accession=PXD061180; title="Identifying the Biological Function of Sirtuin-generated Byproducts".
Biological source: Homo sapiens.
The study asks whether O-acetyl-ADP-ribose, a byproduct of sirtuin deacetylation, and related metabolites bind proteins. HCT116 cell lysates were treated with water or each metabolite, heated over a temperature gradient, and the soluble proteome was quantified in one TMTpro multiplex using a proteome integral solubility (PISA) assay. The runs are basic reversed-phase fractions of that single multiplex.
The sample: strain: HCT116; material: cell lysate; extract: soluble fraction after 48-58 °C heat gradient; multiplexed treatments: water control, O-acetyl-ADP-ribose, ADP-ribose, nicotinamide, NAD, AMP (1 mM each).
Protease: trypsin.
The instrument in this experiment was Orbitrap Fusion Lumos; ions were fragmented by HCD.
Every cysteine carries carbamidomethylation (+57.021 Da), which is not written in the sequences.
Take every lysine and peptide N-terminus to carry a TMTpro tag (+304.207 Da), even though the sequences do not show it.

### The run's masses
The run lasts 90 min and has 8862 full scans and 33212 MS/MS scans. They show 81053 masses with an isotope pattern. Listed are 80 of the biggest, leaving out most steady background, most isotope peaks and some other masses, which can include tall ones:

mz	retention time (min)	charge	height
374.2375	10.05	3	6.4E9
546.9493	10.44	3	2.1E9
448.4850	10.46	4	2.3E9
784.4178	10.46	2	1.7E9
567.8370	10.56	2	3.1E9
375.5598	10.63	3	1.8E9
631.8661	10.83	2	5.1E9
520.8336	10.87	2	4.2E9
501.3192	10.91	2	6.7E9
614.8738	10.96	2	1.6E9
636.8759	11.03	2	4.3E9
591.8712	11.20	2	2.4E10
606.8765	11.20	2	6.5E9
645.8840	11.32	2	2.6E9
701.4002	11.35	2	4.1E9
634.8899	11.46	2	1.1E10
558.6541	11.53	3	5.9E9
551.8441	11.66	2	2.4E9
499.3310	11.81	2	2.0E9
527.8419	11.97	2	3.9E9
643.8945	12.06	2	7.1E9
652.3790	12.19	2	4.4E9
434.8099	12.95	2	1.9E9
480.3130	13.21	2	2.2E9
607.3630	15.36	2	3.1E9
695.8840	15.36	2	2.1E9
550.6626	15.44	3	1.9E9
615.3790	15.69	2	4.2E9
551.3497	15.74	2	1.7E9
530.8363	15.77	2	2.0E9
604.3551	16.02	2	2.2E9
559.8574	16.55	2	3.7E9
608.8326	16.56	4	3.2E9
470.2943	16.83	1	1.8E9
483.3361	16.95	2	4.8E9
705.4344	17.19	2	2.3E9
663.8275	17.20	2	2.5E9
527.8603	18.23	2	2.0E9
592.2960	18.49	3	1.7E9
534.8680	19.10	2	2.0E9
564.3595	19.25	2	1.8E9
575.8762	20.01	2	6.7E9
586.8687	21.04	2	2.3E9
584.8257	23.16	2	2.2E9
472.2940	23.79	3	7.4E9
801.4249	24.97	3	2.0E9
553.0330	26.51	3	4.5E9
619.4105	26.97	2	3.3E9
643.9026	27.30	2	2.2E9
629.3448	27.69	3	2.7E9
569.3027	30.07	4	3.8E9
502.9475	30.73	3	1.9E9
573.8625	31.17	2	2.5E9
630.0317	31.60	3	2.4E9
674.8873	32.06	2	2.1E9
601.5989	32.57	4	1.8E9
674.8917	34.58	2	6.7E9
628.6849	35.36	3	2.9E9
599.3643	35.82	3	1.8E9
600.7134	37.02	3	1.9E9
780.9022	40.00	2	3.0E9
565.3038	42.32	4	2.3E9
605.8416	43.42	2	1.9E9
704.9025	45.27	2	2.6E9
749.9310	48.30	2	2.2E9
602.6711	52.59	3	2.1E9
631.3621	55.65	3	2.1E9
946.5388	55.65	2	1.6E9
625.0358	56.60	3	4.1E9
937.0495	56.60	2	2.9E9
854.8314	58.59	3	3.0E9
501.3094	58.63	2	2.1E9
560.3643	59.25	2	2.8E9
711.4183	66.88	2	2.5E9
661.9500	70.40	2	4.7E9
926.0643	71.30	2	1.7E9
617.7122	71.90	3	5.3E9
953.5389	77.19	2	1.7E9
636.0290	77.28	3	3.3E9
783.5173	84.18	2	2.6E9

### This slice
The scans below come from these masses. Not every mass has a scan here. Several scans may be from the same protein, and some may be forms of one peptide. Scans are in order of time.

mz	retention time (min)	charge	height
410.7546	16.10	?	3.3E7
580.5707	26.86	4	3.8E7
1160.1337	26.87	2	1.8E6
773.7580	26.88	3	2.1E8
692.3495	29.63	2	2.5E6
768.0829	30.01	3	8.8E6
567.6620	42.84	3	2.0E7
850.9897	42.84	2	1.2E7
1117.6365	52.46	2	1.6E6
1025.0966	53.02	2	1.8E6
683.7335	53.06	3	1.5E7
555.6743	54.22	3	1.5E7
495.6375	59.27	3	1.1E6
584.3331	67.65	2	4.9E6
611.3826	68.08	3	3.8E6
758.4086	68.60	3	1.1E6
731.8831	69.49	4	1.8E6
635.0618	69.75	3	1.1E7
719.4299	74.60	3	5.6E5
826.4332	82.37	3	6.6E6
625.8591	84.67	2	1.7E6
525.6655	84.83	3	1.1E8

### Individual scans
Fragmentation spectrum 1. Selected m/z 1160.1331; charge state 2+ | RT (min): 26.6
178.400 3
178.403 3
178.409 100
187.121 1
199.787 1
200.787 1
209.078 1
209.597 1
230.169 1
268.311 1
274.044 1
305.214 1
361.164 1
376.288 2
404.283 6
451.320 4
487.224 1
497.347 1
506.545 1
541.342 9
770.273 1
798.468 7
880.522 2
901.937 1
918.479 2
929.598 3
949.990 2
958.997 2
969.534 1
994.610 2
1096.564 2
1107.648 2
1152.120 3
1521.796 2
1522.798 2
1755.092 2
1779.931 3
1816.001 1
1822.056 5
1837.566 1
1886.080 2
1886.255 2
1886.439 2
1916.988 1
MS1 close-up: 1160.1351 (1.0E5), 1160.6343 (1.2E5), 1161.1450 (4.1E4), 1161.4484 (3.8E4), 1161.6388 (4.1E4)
Sequence: VHPEIINENGNPSYK (near certain)
Protein: Thioredoxin domain-containing protein 12 (TXNDC12, O95881)
Labelled peaks: y1 = 451.32 | y4 = 798.47 | y6 = 969.53 | b1 = 404.28 | b2 = 541.34 | b5 = 880.52 | b7 = 1107.65 | b11 = 1521.80 | y14-NH3(2+) = 949.99 | a1 = 376.29 | whole tag = 305.21 | b11 M+1 = 1522.80

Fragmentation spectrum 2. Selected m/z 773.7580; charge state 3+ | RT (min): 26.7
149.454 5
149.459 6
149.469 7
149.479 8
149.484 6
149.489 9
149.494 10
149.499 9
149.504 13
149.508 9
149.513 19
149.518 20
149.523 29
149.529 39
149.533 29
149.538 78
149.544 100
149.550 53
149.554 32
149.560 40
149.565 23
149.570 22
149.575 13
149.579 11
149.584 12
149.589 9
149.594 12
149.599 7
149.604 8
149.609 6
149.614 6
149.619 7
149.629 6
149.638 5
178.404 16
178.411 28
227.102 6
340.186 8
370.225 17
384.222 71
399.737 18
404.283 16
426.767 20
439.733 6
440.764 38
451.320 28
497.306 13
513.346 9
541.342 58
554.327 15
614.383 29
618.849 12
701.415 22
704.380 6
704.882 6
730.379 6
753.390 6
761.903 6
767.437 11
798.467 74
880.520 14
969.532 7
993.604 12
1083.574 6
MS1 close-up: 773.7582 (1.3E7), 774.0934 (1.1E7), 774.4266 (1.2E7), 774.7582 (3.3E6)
Same neutral mass as scan 1, at another charge and at about the same time. Recurring here: scan 1's b1, b2, b5, y1, y4 and y6.
Sequence: VHPEIINENGNPSYK (near certain)
Protein: Thioredoxin domain-containing protein 12 (TXNDC12, O95881)
Labelled peaks: y1 = 451.32 | y2 = 614.38 | y3 = 701.42 | y4 = 798.47 | y4(2+) = 399.74 | y6 = 969.53 | y7 = 1083.57 | b1 = 404.28 | b2 = 541.34 | b4 = 767.44 | b4(2+) = 384.22 | b5 = 880.52 | b5(2+) = 440.76 | b6 = 993.60 | b6(2+) = 497.31 | b7(2+) = 554.33 | b8(2+) = 618.85 | b10(2+) = 704.38 | a2 = 513.35 | int. PEI = 340.19 | b10(2+) M+1 = 704.88

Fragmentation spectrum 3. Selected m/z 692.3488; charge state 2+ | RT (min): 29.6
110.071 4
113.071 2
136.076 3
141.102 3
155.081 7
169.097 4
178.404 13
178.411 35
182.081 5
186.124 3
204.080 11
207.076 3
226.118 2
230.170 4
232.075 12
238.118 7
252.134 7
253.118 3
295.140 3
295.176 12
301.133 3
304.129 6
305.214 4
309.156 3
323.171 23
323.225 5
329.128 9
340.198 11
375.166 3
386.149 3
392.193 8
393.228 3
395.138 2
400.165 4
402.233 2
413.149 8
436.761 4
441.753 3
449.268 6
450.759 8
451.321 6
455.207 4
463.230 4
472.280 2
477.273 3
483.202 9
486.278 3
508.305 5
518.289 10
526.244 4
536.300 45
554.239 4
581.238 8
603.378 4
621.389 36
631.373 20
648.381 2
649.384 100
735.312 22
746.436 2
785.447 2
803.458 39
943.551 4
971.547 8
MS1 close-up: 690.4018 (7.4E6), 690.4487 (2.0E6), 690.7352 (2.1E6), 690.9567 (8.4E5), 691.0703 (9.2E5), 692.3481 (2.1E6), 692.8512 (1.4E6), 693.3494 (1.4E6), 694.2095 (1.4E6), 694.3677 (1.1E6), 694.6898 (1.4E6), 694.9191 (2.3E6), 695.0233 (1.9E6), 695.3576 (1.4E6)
Sequence: GSSLPGPACAY (near certain)
Protein: Isoleucine--tRNA ligase, cytoplasmic (IARS1, P41252)
Labelled peaks: y1 = 182.08 | y2 = 253.12 | y3 = 413.15 | y5 = 581.24 | y7 = 735.31 | b2 = 449.27 | b3 = 536.30 | b4 = 649.38 | b5 = 746.44 | b6 = 803.46 | b8 = 971.55 | y3-H2O = 395.14 | b3-H2O = 518.29 | b4-H2O = 631.37 | b6-H2O = 785.45 | a3 = 508.31 | a4 = 621.39 | a8 = 943.55 | int. PA-CO = 141.10 | int. PG = 155.08 | int. PA = 169.10 | int. AC-CO = 204.08 | int. GPA = 226.12 | int. AC = 232.08 | int. PGP = 252.13 | int. PGPA = 323.17 | int. PAC = 329.13 | int. GPAC = 386.15 | int. PACA = 400.17 | int. PGPAC = 483.20 | int. PGPACA = 554.24 | immonium Y = 136.08 | whole tag = 305.21

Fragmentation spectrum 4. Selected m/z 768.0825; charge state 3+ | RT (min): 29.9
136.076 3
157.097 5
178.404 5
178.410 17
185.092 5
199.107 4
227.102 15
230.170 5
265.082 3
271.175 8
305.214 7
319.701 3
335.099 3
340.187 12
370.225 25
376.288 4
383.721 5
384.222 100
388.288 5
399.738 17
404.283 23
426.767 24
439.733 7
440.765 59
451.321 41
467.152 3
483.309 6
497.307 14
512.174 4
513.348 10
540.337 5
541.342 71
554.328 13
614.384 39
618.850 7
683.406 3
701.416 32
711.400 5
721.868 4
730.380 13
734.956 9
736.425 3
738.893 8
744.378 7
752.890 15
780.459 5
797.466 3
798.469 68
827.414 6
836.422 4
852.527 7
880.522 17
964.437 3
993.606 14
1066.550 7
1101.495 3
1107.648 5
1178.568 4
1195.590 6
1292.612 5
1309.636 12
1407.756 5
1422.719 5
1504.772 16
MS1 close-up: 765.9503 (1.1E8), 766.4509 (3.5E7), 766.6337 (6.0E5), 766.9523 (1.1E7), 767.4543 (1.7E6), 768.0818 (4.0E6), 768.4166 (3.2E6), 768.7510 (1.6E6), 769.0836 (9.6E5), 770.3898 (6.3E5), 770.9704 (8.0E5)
Compared with scan 1, this peptide measures about 17.03 Da lighter. The peaks in common include scan 1's b1, b2, b5, b7, y1 and y4. Shifted by that mass: that scan's b11 to 1504.77.
Sequence: VHPEIINENGN[-17.0265]PSYK (likely); or VHPEIINEN[-17.0265]GNPSYK (long shot)
The fragments leave the site open.
Protein: Thioredoxin domain-containing protein 12 (TXNDC12, O95881)
Labelled peaks, taking the likeliest candidate: y1 = 451.32 | y2 = 614.38 | y3 = 701.42 | y4 = 798.47 | y4(2+) = 399.74 | y7 = 1066.55 | y8 = 1195.59 | y9 = 1309.64 | y10 = 1422.72 | b1 = 404.28 | b2 = 541.34 | b2(2+) = 271.18 | b3(2+) = 319.70 | b4(2+) = 384.22 | b5 = 880.52 | b5(2+) = 440.77 | b6 = 993.61 | b6(2+) = 497.31 | b7 = 1107.65 | b7(2+) = 554.33 | b8(2+) = 618.85 | b10 = 1407.76 | b11 = 1504.77 | b11(2+) = 752.89 | y3-H2O = 683.41 | y4-H2O = 780.46 | y5-NH3(2+) = 439.73 | y8-NH3 = 1178.57 | y9-NH3 = 1292.61 | b11-NH3(2+) = 744.38 | b13-NH3(2+) = 836.42 | a1 = 376.29 | a2 = 513.35 | a5 = 852.53 | int. PS-CO = 157.10 | int. PS = 185.09 | int. PE-CO = 199.11 | int. PE = 227.10 | int. PEI = 340.19 | immonium Y = 136.08 | whole tag = 305.21

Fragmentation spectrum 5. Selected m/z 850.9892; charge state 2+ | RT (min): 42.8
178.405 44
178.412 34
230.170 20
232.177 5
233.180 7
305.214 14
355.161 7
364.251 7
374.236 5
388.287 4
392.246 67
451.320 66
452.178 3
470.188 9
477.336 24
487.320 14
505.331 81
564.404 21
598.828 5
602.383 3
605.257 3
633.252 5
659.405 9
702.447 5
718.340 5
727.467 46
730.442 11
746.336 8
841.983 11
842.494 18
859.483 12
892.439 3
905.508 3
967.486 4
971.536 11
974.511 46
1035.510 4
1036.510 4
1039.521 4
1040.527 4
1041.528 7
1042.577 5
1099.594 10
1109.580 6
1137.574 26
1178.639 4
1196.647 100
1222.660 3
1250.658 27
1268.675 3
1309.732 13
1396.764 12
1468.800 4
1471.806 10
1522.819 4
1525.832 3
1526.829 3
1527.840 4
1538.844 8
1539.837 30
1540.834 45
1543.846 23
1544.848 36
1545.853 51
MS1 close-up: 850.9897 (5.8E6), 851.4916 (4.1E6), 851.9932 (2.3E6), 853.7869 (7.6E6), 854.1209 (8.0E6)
Sequence: SLPGAEDYIK (near certain)
Protein: Cartilage-associated protein (CRTAP, O75718)
Labelled peaks: y1 = 451.32 | y2 = 564.40 | y3 = 727.47 | y4 = 842.49 | y5 = 971.54 | y6 = 1042.58 | y7 = 1099.59 | y8 = 1196.65 | y8(2+) = 598.83 | y9 = 1309.73 | b1 = 392.25 | b2 = 505.33 | b3 = 602.38 | b4 = 659.41 | b5 = 730.44 | b6 = 859.48 | b7 = 974.51 | b8 = 1137.57 | b9 = 1250.66 | y8-H2O = 1178.64 | b2-H2O = 487.32 | a1 = 364.25 | a2 = 477.34 | a5 = 702.45 | a8 = 1109.58 | a9 = 1222.66 | p-H2O(2+) = 841.98 | int. PGAE = 355.16 | int. PGAED = 470.19 | int. PGAEDY = 633.25 | whole tag = 305.21

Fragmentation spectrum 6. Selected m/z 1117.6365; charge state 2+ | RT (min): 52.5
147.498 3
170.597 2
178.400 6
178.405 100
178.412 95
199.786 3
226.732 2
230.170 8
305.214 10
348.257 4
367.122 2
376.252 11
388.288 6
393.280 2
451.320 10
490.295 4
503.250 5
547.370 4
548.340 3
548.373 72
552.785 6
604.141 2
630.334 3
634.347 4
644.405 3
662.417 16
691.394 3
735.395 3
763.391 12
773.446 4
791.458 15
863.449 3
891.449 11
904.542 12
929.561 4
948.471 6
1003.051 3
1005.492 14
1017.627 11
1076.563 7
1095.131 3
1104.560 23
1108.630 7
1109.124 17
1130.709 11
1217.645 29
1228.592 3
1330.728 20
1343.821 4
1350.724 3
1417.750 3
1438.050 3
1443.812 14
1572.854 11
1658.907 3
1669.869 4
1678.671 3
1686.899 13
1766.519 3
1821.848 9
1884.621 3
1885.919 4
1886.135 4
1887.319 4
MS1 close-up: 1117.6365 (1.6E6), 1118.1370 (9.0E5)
Sequence: ANGSEQGGVLLLENPK (near certain)
Protein: Isoleucine--tRNA ligase, cytoplasmic (IARS1, P41252)
Labelled peaks: y1 = 451.32 | y2 = 548.37 | y3 = 662.42 | y4 = 791.46 | y5 = 904.54 | y6 = 1017.63 | y7 = 1130.71 | y10 = 1343.82 | b1 = 376.25 | b2 = 490.30 | b4 = 634.35 | b5 = 763.39 | b6 = 891.45 | b7 = 948.47 | b8 = 1005.49 | b9 = 1104.56 | b10 = 1217.65 | b11 = 1330.73 | b12 = 1443.81 | b13 = 1572.85 | b14 = 1686.90 | y3-H2O = 644.41 | y4-H2O = 773.45 | b14-NH3 = 1669.87 | a1 = 348.26 | a5 = 735.40 | a6 = 863.45 | a9 = 1076.56 | a14 = 1658.91 | p-H2O(2+) = 1108.63 | p-NH3(2+) = 1109.12 | whole tag = 305.21

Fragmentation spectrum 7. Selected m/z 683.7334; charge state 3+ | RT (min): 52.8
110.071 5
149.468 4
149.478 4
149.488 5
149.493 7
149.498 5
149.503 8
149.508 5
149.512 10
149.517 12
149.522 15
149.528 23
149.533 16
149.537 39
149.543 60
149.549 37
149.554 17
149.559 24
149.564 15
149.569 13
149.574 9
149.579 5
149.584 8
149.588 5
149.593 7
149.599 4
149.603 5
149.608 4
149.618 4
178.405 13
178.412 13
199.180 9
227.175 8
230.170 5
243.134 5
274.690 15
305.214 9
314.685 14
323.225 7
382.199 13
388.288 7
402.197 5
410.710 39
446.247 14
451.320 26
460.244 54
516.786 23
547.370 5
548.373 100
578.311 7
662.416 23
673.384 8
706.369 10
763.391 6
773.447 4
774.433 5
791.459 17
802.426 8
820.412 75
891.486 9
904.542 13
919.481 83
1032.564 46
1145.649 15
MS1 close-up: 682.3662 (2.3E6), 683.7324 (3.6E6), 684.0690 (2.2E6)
Against scan 6, the neutral mass is about 185.08 Da lighter. The peaks in common include that scan's y1, y2, y3, y4 and y5. Shifted by that mass: that scan's b5 to 578.31 (b3 here), b6 to 706.37 (b4 here), b7 to 763.39 (b5 here), b8 to 820.41 (b6 here), b9 to 919.48 (b7 here).
Sequence: GSEQGGVLLLENPK (near certain)
Protein: Isoleucine--tRNA ligase, cytoplasmic (IARS1, P41252)
Labelled peaks: y1 = 451.32 | y2 = 548.37 | y2(2+) = 274.69 | y3 = 662.42 | y4 = 791.46 | y5 = 904.54 | b3 = 578.31 | b4 = 706.37 | b5 = 763.39 | b6 = 820.41 | b7 = 919.48 | b8 = 1032.56 | b9 = 1145.65 | y4-H2O = 773.45 | y4-NH3 = 774.43 | a7 = 891.49 | int. LL-CO = 199.18 | int. LL = 227.18 | int. LE = 243.13 | whole tag = 305.21

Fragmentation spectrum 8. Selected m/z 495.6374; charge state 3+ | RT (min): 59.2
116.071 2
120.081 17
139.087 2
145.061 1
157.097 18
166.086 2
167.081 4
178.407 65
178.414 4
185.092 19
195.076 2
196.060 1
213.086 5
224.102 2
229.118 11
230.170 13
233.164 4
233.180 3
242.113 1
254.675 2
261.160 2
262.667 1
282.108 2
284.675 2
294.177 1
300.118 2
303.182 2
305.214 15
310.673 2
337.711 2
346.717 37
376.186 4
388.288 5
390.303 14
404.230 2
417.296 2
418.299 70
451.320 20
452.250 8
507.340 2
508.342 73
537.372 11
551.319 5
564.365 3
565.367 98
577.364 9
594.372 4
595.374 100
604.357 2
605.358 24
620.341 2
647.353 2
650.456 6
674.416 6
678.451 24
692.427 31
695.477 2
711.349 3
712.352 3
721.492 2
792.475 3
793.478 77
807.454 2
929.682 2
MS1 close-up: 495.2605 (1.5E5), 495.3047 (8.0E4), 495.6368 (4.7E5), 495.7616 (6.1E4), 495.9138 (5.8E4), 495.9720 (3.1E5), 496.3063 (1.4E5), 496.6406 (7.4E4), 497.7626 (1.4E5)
Sequence: LFLDPSGK (near certain)
Protein: Thioredoxin domain-containing protein 12 (TXNDC12, O95881)
Labelled peaks: y1 = 451.32 | y2 = 508.34 | y2(2+) = 254.68 | y3 = 595.37 | y4 = 692.43 | y4(2+) = 346.72 | y5 = 807.45 | y5(2+) = 404.23 | b1 = 418.30 | b2 = 565.37 | b3 = 678.45 | b4 = 793.48 | y3-H2O = 577.36 | y4-H2O = 674.42 | y4-H2O(2+) = 337.71 | a1 = 390.30 | a2 = 537.37 | a3 = 650.46 | int. SG = 145.06 | int. PS-CO = 157.10 | int. PS-H2O = 167.08 | int. PS = 185.09 | int. DP = 213.09 | int. PSG-H2O = 224.10 | int. LD = 229.12 | int. FL-CO = 233.16 | int. PSG = 242.11 | int. FL = 261.16 | int. DPS-H2O = 282.11 | int. DPS = 300.12 | int. FLD = 376.19 | immonium F = 120.08 | whole tag = 305.21

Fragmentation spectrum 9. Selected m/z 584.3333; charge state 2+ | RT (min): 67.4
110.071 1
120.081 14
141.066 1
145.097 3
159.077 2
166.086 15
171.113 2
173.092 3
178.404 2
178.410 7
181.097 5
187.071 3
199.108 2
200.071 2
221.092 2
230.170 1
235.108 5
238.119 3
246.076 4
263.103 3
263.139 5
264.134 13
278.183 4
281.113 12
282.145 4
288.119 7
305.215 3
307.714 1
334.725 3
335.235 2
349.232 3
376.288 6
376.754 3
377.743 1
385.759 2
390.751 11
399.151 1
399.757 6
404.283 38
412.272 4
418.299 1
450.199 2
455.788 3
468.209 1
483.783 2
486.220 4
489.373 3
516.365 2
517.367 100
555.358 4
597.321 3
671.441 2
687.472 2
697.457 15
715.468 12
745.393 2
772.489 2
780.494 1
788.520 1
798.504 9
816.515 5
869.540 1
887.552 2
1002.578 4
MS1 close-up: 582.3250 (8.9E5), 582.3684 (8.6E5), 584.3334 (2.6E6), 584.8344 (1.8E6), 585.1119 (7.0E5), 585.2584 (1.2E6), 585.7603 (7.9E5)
Sequence: VLPTTADF (near certain)
Protein: Isoleucine--tRNA ligase, cytoplasmic (IARS1, P41252)
Labelled peaks: y1 = 166.09 | y2 = 281.11 | b1 = 404.28 | b2 = 517.37 | b4 = 715.47 | b5 = 816.52 | b6 = 887.55 | b7 = 1002.58 | y2-H2O = 263.10 | b4-H2O = 697.46 | b5-H2O = 798.50 | b6-H2O = 869.54 | a1 = 376.29 | a2 = 489.37 | a4 = 687.47 | a5 = 788.52 | int. TA-CO = 145.10 | int. AD-CO = 159.08 | int. PT-CO = 171.11 | int. TA = 173.09 | int. PT-H2O = 181.10 | int. AD = 187.07 | int. PT = 199.11 | int. TAD = 288.12 | int. PTTAD = 486.22 | immonium F = 120.08 | whole tag = 305.22

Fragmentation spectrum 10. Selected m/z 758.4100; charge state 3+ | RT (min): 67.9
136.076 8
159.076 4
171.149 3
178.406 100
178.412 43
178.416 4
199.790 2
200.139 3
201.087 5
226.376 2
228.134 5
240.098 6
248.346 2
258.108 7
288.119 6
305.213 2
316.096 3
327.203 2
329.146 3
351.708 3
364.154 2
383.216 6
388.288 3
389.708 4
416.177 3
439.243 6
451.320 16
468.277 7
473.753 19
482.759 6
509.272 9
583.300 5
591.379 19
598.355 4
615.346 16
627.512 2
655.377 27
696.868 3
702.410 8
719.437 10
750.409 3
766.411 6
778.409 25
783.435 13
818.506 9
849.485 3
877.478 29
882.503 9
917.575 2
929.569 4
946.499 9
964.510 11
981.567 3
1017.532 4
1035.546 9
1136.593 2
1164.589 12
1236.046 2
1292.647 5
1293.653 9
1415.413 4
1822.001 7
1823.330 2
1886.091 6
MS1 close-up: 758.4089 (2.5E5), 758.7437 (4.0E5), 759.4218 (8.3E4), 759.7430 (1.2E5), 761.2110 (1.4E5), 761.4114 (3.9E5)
Sequence: YFYVSAEQVVQGM[+15.9949]K (near certain)
Protein: Thioredoxin domain-containing protein 12 (TXNDC12, O95881)
Labelled peaks: y1 = 451.32 | y2 = 598.36 | y3 = 655.38 | y4 = 783.44 | y5 = 882.50 | y6 = 981.57 | b1 = 468.28 | b2 = 615.35 | b3 = 778.41 | b4 = 877.48 | b5 = 964.51 | b6 = 1035.55 | b7 = 1164.59 | b8 = 1292.65 | y3-CH4SO = 591.38 | y4-CH4SO = 719.44 | y4-NH3 = 766.41 | y5-CH4SO = 818.51 | y6-CH4SO = 917.58 | b5-H2O = 946.50 | b6-H2O = 1017.53 | a3 = 750.41 | a4 = 849.49 | a7 = 1136.59 | int. SAE = 288.12 | int. QVV = 327.20 | int. AEQ = 329.15 | int. SAEQ = 416.18 | immonium Y = 136.08 | whole tag = 305.21

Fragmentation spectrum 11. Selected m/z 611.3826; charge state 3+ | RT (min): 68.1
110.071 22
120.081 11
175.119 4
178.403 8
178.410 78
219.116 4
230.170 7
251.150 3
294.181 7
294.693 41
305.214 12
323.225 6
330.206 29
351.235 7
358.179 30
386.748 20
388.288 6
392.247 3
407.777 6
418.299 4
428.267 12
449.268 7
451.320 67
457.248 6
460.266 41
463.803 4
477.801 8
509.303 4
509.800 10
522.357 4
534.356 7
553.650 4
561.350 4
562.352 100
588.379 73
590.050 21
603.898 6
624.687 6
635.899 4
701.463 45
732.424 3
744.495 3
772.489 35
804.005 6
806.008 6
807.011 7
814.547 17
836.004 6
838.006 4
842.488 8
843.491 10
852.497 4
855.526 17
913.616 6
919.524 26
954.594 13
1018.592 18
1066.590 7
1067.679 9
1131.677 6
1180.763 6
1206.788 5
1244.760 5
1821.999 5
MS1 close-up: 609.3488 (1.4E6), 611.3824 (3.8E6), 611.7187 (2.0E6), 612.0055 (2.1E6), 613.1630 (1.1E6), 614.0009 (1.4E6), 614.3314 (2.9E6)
Sequence: SGLPLM[+15.9949]VIIHK (near certain)
Protein: Thioredoxin domain-containing protein 12 (TXNDC12, O95881)
Labelled peaks: y1 = 451.32 | y2 = 588.38 | y2(2+) = 294.69 | y3 = 701.46 | y3(2+) = 351.24 | y4 = 814.55 | y4(2+) = 407.78 | y5 = 913.62 | y8(2+) = 635.90 | b1 = 392.25 | b2 = 449.27 | b3 = 562.35 | b5 = 772.49 | b6 = 919.52 | b7 = 1018.59 | b8 = 1131.68 | b9 = 1244.76 | y8-CH4SO = 1206.79 | y8-CH4SO(2+) = 603.90 | b6-CH4SO = 855.53 | b7-CH4SO = 954.59 | b8-CH4SO = 1067.68 | b9-CH4SO = 1180.76 | a3 = 534.36 | a5 = 744.50 | p-CH4SO(3+) = 590.05 | int. IH = 251.15 | int. PLM[+15.9949] = 358.18 | int. PLM[+15.9949]V = 457.25 | immonium H = 110.07 | whole tag = 305.21

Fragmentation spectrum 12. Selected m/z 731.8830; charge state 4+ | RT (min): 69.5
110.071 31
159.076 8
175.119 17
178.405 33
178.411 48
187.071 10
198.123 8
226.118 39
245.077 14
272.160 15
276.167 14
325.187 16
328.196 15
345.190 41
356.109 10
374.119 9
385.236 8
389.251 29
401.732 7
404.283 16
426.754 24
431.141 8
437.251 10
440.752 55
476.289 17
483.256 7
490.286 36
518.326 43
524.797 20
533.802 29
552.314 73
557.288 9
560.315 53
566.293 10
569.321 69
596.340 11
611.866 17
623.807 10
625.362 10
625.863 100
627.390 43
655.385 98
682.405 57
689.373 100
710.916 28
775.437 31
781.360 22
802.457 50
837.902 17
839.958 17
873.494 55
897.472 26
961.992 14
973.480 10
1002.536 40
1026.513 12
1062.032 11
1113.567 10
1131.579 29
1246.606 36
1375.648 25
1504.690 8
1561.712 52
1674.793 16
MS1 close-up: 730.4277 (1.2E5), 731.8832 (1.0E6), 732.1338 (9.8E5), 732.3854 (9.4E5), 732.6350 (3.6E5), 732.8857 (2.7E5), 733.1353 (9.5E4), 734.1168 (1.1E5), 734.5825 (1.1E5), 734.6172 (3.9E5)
Sequence: VNHPQVSALLGEEDEEALHYLTR (near certain)
Protein: Protein SET (SET, Q01105)
Labelled peaks: y1 = 175.12 | y2 = 276.17 | y3 = 389.25 | y4 = 552.31 | y5 = 689.37 | y5(2+) = 345.19 | y6 = 802.46 | y6(2+) = 401.73 | y7 = 873.49 | y7(2+) = 437.25 | y8 = 1002.54 | y9 = 1131.58 | y9(2+) = 566.29 | y10 = 1246.61 | y10(2+) = 623.81 | y11 = 1375.65 | y12 = 1504.69 | y13 = 1561.71 | y13(2+) = 781.36 | y14 = 1674.79 | y14(2+) = 837.90 | y17(2+) = 973.48 | b1 = 404.28 | b2 = 518.33 | b3 = 655.39 | b3(2+) = 328.20 | b5(2+) = 440.75 | b6(2+) = 490.29 | b7(2+) = 533.80 | b8(2+) = 569.32 | b9(2+) = 625.86 | b10(2+) = 682.41 | b11(2+) = 710.92 | b12(2+) = 775.44 | b13(2+) = 839.96 | b14(2+) = 897.47 | b15(2+) = 961.99 | b16(2+) = 1026.51 | b17(2+) = 1062.03 | y9-H2O = 1113.57 | y9-H2O(2+) = 557.29 | b7-H2O(2+) = 524.80 | b8-H2O(2+) = 560.32 | a3 = 627.39 | int. SA = 159.08 | int. GE = 187.07 | int. PQ-CO = 198.12 | int. PQ = 226.12 | int. ED = 245.08 | int. SAL = 272.16 | int. PQV = 325.19 | int. EED-H2O = 356.11 | int. EED = 374.12 | int. GEED = 431.14 | int. PQVSA = 483.26 | int. PQVSAL = 596.34 | immonium H = 110.07

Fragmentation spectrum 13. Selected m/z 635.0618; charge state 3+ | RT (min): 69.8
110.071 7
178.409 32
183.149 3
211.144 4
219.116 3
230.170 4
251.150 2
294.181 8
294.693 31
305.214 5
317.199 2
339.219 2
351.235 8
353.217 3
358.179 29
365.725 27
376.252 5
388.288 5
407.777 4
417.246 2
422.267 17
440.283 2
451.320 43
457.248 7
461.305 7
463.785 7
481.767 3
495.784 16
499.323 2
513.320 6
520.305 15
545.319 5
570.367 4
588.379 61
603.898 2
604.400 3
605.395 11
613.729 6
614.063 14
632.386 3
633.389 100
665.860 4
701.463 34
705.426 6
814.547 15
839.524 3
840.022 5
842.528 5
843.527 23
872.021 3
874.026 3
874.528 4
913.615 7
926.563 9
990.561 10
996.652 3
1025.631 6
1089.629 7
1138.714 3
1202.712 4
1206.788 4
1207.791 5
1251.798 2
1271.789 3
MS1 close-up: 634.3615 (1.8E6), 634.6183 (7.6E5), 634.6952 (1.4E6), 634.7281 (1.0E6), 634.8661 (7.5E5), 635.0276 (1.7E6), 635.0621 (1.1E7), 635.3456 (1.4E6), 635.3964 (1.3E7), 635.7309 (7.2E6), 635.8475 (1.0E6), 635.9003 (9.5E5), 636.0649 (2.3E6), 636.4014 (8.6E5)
Against scan 11, this peptide measures about 71.04 Da heavier. Recurring here: that scan's y1, y2, y2(2+), y3, y3(2+), y4, y4(2+) and y5. Shifted by that mass: scan 11's b2 to 520.31 (b3 here), b3 to 633.39 (b4 here), b5 to 843.53 (b6 here), b6 to 990.56 (b7 here), b7 to 1089.63 (b8 here).
Sequence: ASGLPLM[+15.9949]VIIHK (near certain)
Protein: Thioredoxin domain-containing protein 12 (TXNDC12, O95881)
Labelled peaks: y1 = 451.32 | y2 = 588.38 | y2(2+) = 294.69 | y3 = 701.46 | y3(2+) = 351.24 | y4 = 814.55 | y4(2+) = 407.78 | y5 = 913.62 | b1 = 376.25 | b3 = 520.31 | b4 = 633.39 | b6 = 843.53 | b7 = 990.56 | b8 = 1089.63 | b9 = 1202.71 | y2-H2O = 570.37 | y6-CH4SO = 996.65 | y8-CH4SO = 1206.79 | b7-CH4SO = 926.56 | b8-CH4SO = 1025.63 | b9-CH4SO = 1138.71 | b10-CH4SO = 1251.80 | a4 = 605.40 | p-CH4SO(3+) = 613.73 | int. LP-CO = 183.15 | int. LP = 211.14 | int. IH = 251.15 | int. PLM[+15.9949] = 358.18 | int. PLM[+15.9949]V = 457.25 | immonium H = 110.07 | whole tag = 305.21 | y8-CH4SO M+1 = 1207.79

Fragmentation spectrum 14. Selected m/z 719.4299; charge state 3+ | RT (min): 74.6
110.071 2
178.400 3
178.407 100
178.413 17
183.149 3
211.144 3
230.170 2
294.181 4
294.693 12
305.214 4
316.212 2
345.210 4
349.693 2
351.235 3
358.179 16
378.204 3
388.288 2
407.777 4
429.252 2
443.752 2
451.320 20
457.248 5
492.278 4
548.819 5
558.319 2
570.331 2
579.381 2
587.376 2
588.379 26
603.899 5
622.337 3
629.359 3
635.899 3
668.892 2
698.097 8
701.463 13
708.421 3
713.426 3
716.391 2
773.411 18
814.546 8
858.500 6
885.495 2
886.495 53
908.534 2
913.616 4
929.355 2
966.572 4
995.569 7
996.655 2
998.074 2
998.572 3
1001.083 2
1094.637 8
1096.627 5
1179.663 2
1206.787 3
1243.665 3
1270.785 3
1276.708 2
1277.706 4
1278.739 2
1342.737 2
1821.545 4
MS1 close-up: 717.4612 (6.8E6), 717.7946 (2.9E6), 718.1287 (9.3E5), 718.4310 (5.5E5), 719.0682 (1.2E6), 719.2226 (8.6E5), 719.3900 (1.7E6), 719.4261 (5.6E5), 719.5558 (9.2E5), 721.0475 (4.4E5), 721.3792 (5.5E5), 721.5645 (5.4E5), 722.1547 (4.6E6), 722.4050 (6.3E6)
Against scan 13, this peptide measures about 253.10 Da heavier. Recurring here: that scan's y1, y2, y2(2+), y3, y3(2+), y4, y4(2+) and y5. Moved by the same mass: that scan's b1 to 629.36 (b4 here), b3 to 773.41 (b6 here), b4 to 886.50 (b7 here), b6 to 1096.63 (b9 here), b7 to 1243.67 (b10 here).
Sequence: E[-18.0106]AAASGLPLM[+15.9949]VIIHK (very likely)
Protein: Thioredoxin domain-containing protein 12 (TXNDC12, O95881)
Labelled peaks: y1 = 451.32 | y2 = 588.38 | y2(2+) = 294.69 | y3 = 701.46 | y3(2+) = 351.24 | y4 = 814.55 | y4(2+) = 407.78 | y5 = 913.62 | y7(2+) = 587.38 | y8 = 1270.79 | y8(2+) = 635.90 | b3 = 558.32 | b4 = 629.36 | b5 = 716.39 | b6 = 773.41 | b7 = 886.50 | b9 = 1096.63 | b10 = 1243.67 | b11 = 1342.74 | y6-CH4SO = 996.66 | y8-CH4SO = 1206.79 | y8-CH4SO(2+) = 603.90 | b10-CH4SO = 1179.66 | b11-CH4SO = 1278.74 | a7 = 858.50 | p-CH4SO(3+) = 698.10 | p-H2O(3+) = 713.43 | int. LP-CO = 183.15 | int. LP = 211.14 | int. PLM[+15.9949] = 358.18 | int. PLM[+15.9949]V = 457.25 | int. PLM[+15.9949]VI = 570.33 | immonium H = 110.07 | whole tag = 305.21

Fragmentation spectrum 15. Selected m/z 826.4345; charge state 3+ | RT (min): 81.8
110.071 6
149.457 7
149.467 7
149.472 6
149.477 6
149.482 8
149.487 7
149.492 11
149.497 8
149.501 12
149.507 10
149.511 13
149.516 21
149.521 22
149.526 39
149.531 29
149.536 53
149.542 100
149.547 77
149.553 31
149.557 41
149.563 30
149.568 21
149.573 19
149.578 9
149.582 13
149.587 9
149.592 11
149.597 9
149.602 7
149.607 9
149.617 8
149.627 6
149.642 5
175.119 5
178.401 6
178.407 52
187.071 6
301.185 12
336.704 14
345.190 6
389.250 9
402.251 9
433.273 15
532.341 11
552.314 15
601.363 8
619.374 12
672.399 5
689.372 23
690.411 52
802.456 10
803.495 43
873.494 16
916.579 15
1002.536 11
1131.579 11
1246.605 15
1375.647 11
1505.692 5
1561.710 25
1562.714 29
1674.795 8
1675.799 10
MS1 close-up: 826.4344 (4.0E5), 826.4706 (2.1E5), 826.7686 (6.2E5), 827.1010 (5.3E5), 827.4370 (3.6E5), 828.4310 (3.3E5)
Relative to scan 12, the neutral mass is about 447.22 Da lighter. The peaks in common include scan 12's y6, y7, y8, y9, y10, y11, y13 and y14.
Sequence: QVSALLGEEDEEALHYLTR (near certain)
Protein: Protein SET (SET, Q01105)
Labelled peaks: y1 = 175.12 | y3 = 389.25 | y4 = 552.31 | y5 = 689.37 | y5(2+) = 345.19 | y6 = 802.46 | y7 = 873.49 | y8 = 1002.54 | y9 = 1131.58 | y10 = 1246.61 | y11 = 1375.65 | y13 = 1561.71 | y14 = 1674.80 | b1 = 433.27 | b2 = 532.34 | b3 = 619.37 | b4 = 690.41 | b5 = 803.50 | b6 = 916.58 | b3-H2O = 601.36 | b4-H2O = 672.40 | immonium H = 110.07 | y13 M+1 = 1562.71 | y14 M+1 = 1675.80

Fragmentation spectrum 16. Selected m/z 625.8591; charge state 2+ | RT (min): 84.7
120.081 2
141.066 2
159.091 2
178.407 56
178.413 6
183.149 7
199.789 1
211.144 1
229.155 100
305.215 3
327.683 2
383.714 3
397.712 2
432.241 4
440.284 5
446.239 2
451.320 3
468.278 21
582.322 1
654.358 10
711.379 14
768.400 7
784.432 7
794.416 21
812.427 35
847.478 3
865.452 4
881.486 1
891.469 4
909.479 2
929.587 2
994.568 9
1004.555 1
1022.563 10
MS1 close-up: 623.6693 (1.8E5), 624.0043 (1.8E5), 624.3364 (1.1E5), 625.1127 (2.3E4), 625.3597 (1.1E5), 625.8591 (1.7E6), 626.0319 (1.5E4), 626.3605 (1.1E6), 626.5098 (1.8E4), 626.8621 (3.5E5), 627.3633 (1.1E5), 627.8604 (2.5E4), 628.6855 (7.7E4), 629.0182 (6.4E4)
Sequence: YWGTPIPL (likely); or YWGTPIPI (long shot)
I/L variants: identical fragment masses.
Protein: Isoleucine--tRNA ligase, cytoplasmic (IARS1, P41252) (or a close relative)
Labelled peaks, taking the likeliest candidate: y2 = 229.16 | b1 = 468.28 | b2 = 654.36 | b3 = 711.38 | b4 = 812.43 | b5 = 909.48 | b6 = 1022.56 | y2-H2O = 211.14 | b4-H2O = 794.42 | b5-H2O = 891.47 | b6-H2O = 1004.56 | a1 = 440.28 | a4 = 784.43 | a5 = 881.49 | a6 = 994.57 | immonium W = 159.09 | whole tag = 305.22

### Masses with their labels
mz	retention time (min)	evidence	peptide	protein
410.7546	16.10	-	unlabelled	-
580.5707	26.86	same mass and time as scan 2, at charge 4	VHPEIINENGNPSYK	TXNDC12
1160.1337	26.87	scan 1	VHPEIINENGNPSYK	TXNDC12
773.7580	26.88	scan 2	VHPEIINENGNPSYK	TXNDC12
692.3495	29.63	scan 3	GSSLPGPACAY	IARS1
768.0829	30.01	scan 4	VHPEIINENGN[-17.0265]PSYK (site uncertain)	TXNDC12
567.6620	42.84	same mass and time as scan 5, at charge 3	SLPGAEDYIK	CRTAP
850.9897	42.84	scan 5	SLPGAEDYIK	CRTAP
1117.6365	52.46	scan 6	ANGSEQGGVLLLENPK	IARS1
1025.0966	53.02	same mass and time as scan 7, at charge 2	GSEQGGVLLLENPK	IARS1
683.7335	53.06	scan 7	GSEQGGVLLLENPK	IARS1
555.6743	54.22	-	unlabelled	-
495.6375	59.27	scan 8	LFLDPSGK	TXNDC12
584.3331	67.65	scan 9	VLPTTADF	IARS1
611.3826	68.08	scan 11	SGLPLM[+15.9949]VIIHK	TXNDC12
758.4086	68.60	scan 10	YFYVSAEQVVQGM[+15.9949]K	TXNDC12
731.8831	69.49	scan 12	VNHPQVSALLGEEDEEALHYLTR	SET
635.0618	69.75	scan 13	ASGLPLM[+15.9949]VIIHK	TXNDC12
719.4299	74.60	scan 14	E[-18.0106]AAASGLPLM[+15.9949]VIIHK	TXNDC12
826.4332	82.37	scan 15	QVSALLGEEDEEALHYLTR	SET
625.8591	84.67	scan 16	YWGTPIPL (I or L uncertain)	IARS1 (or a close relative)
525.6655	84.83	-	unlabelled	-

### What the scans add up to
- Scans 1, 2, 4, 8, 10, 11, 13 and 14: 6 peptides of Thioredoxin domain-containing protein 12 (TXNDC12, O95881). These scans cover residues 49-63 and 116-152 of its 172 residues.
- Scans 3, 6, 7, 9 and 16: 5 peptides of Isoleucine--tRNA ligase, cytoplasmic (IARS1, P41252). These scans cover residues 462-469, 1072-1082, 1089-1104 and 1255-1262 of its 1262 residues. 1 of the peptides could also come from a close relative.
- Scans 12 and 15: 2 peptides of Protein SET (SET, Q01105). These scans cover residues 100-122 of its 290 residues.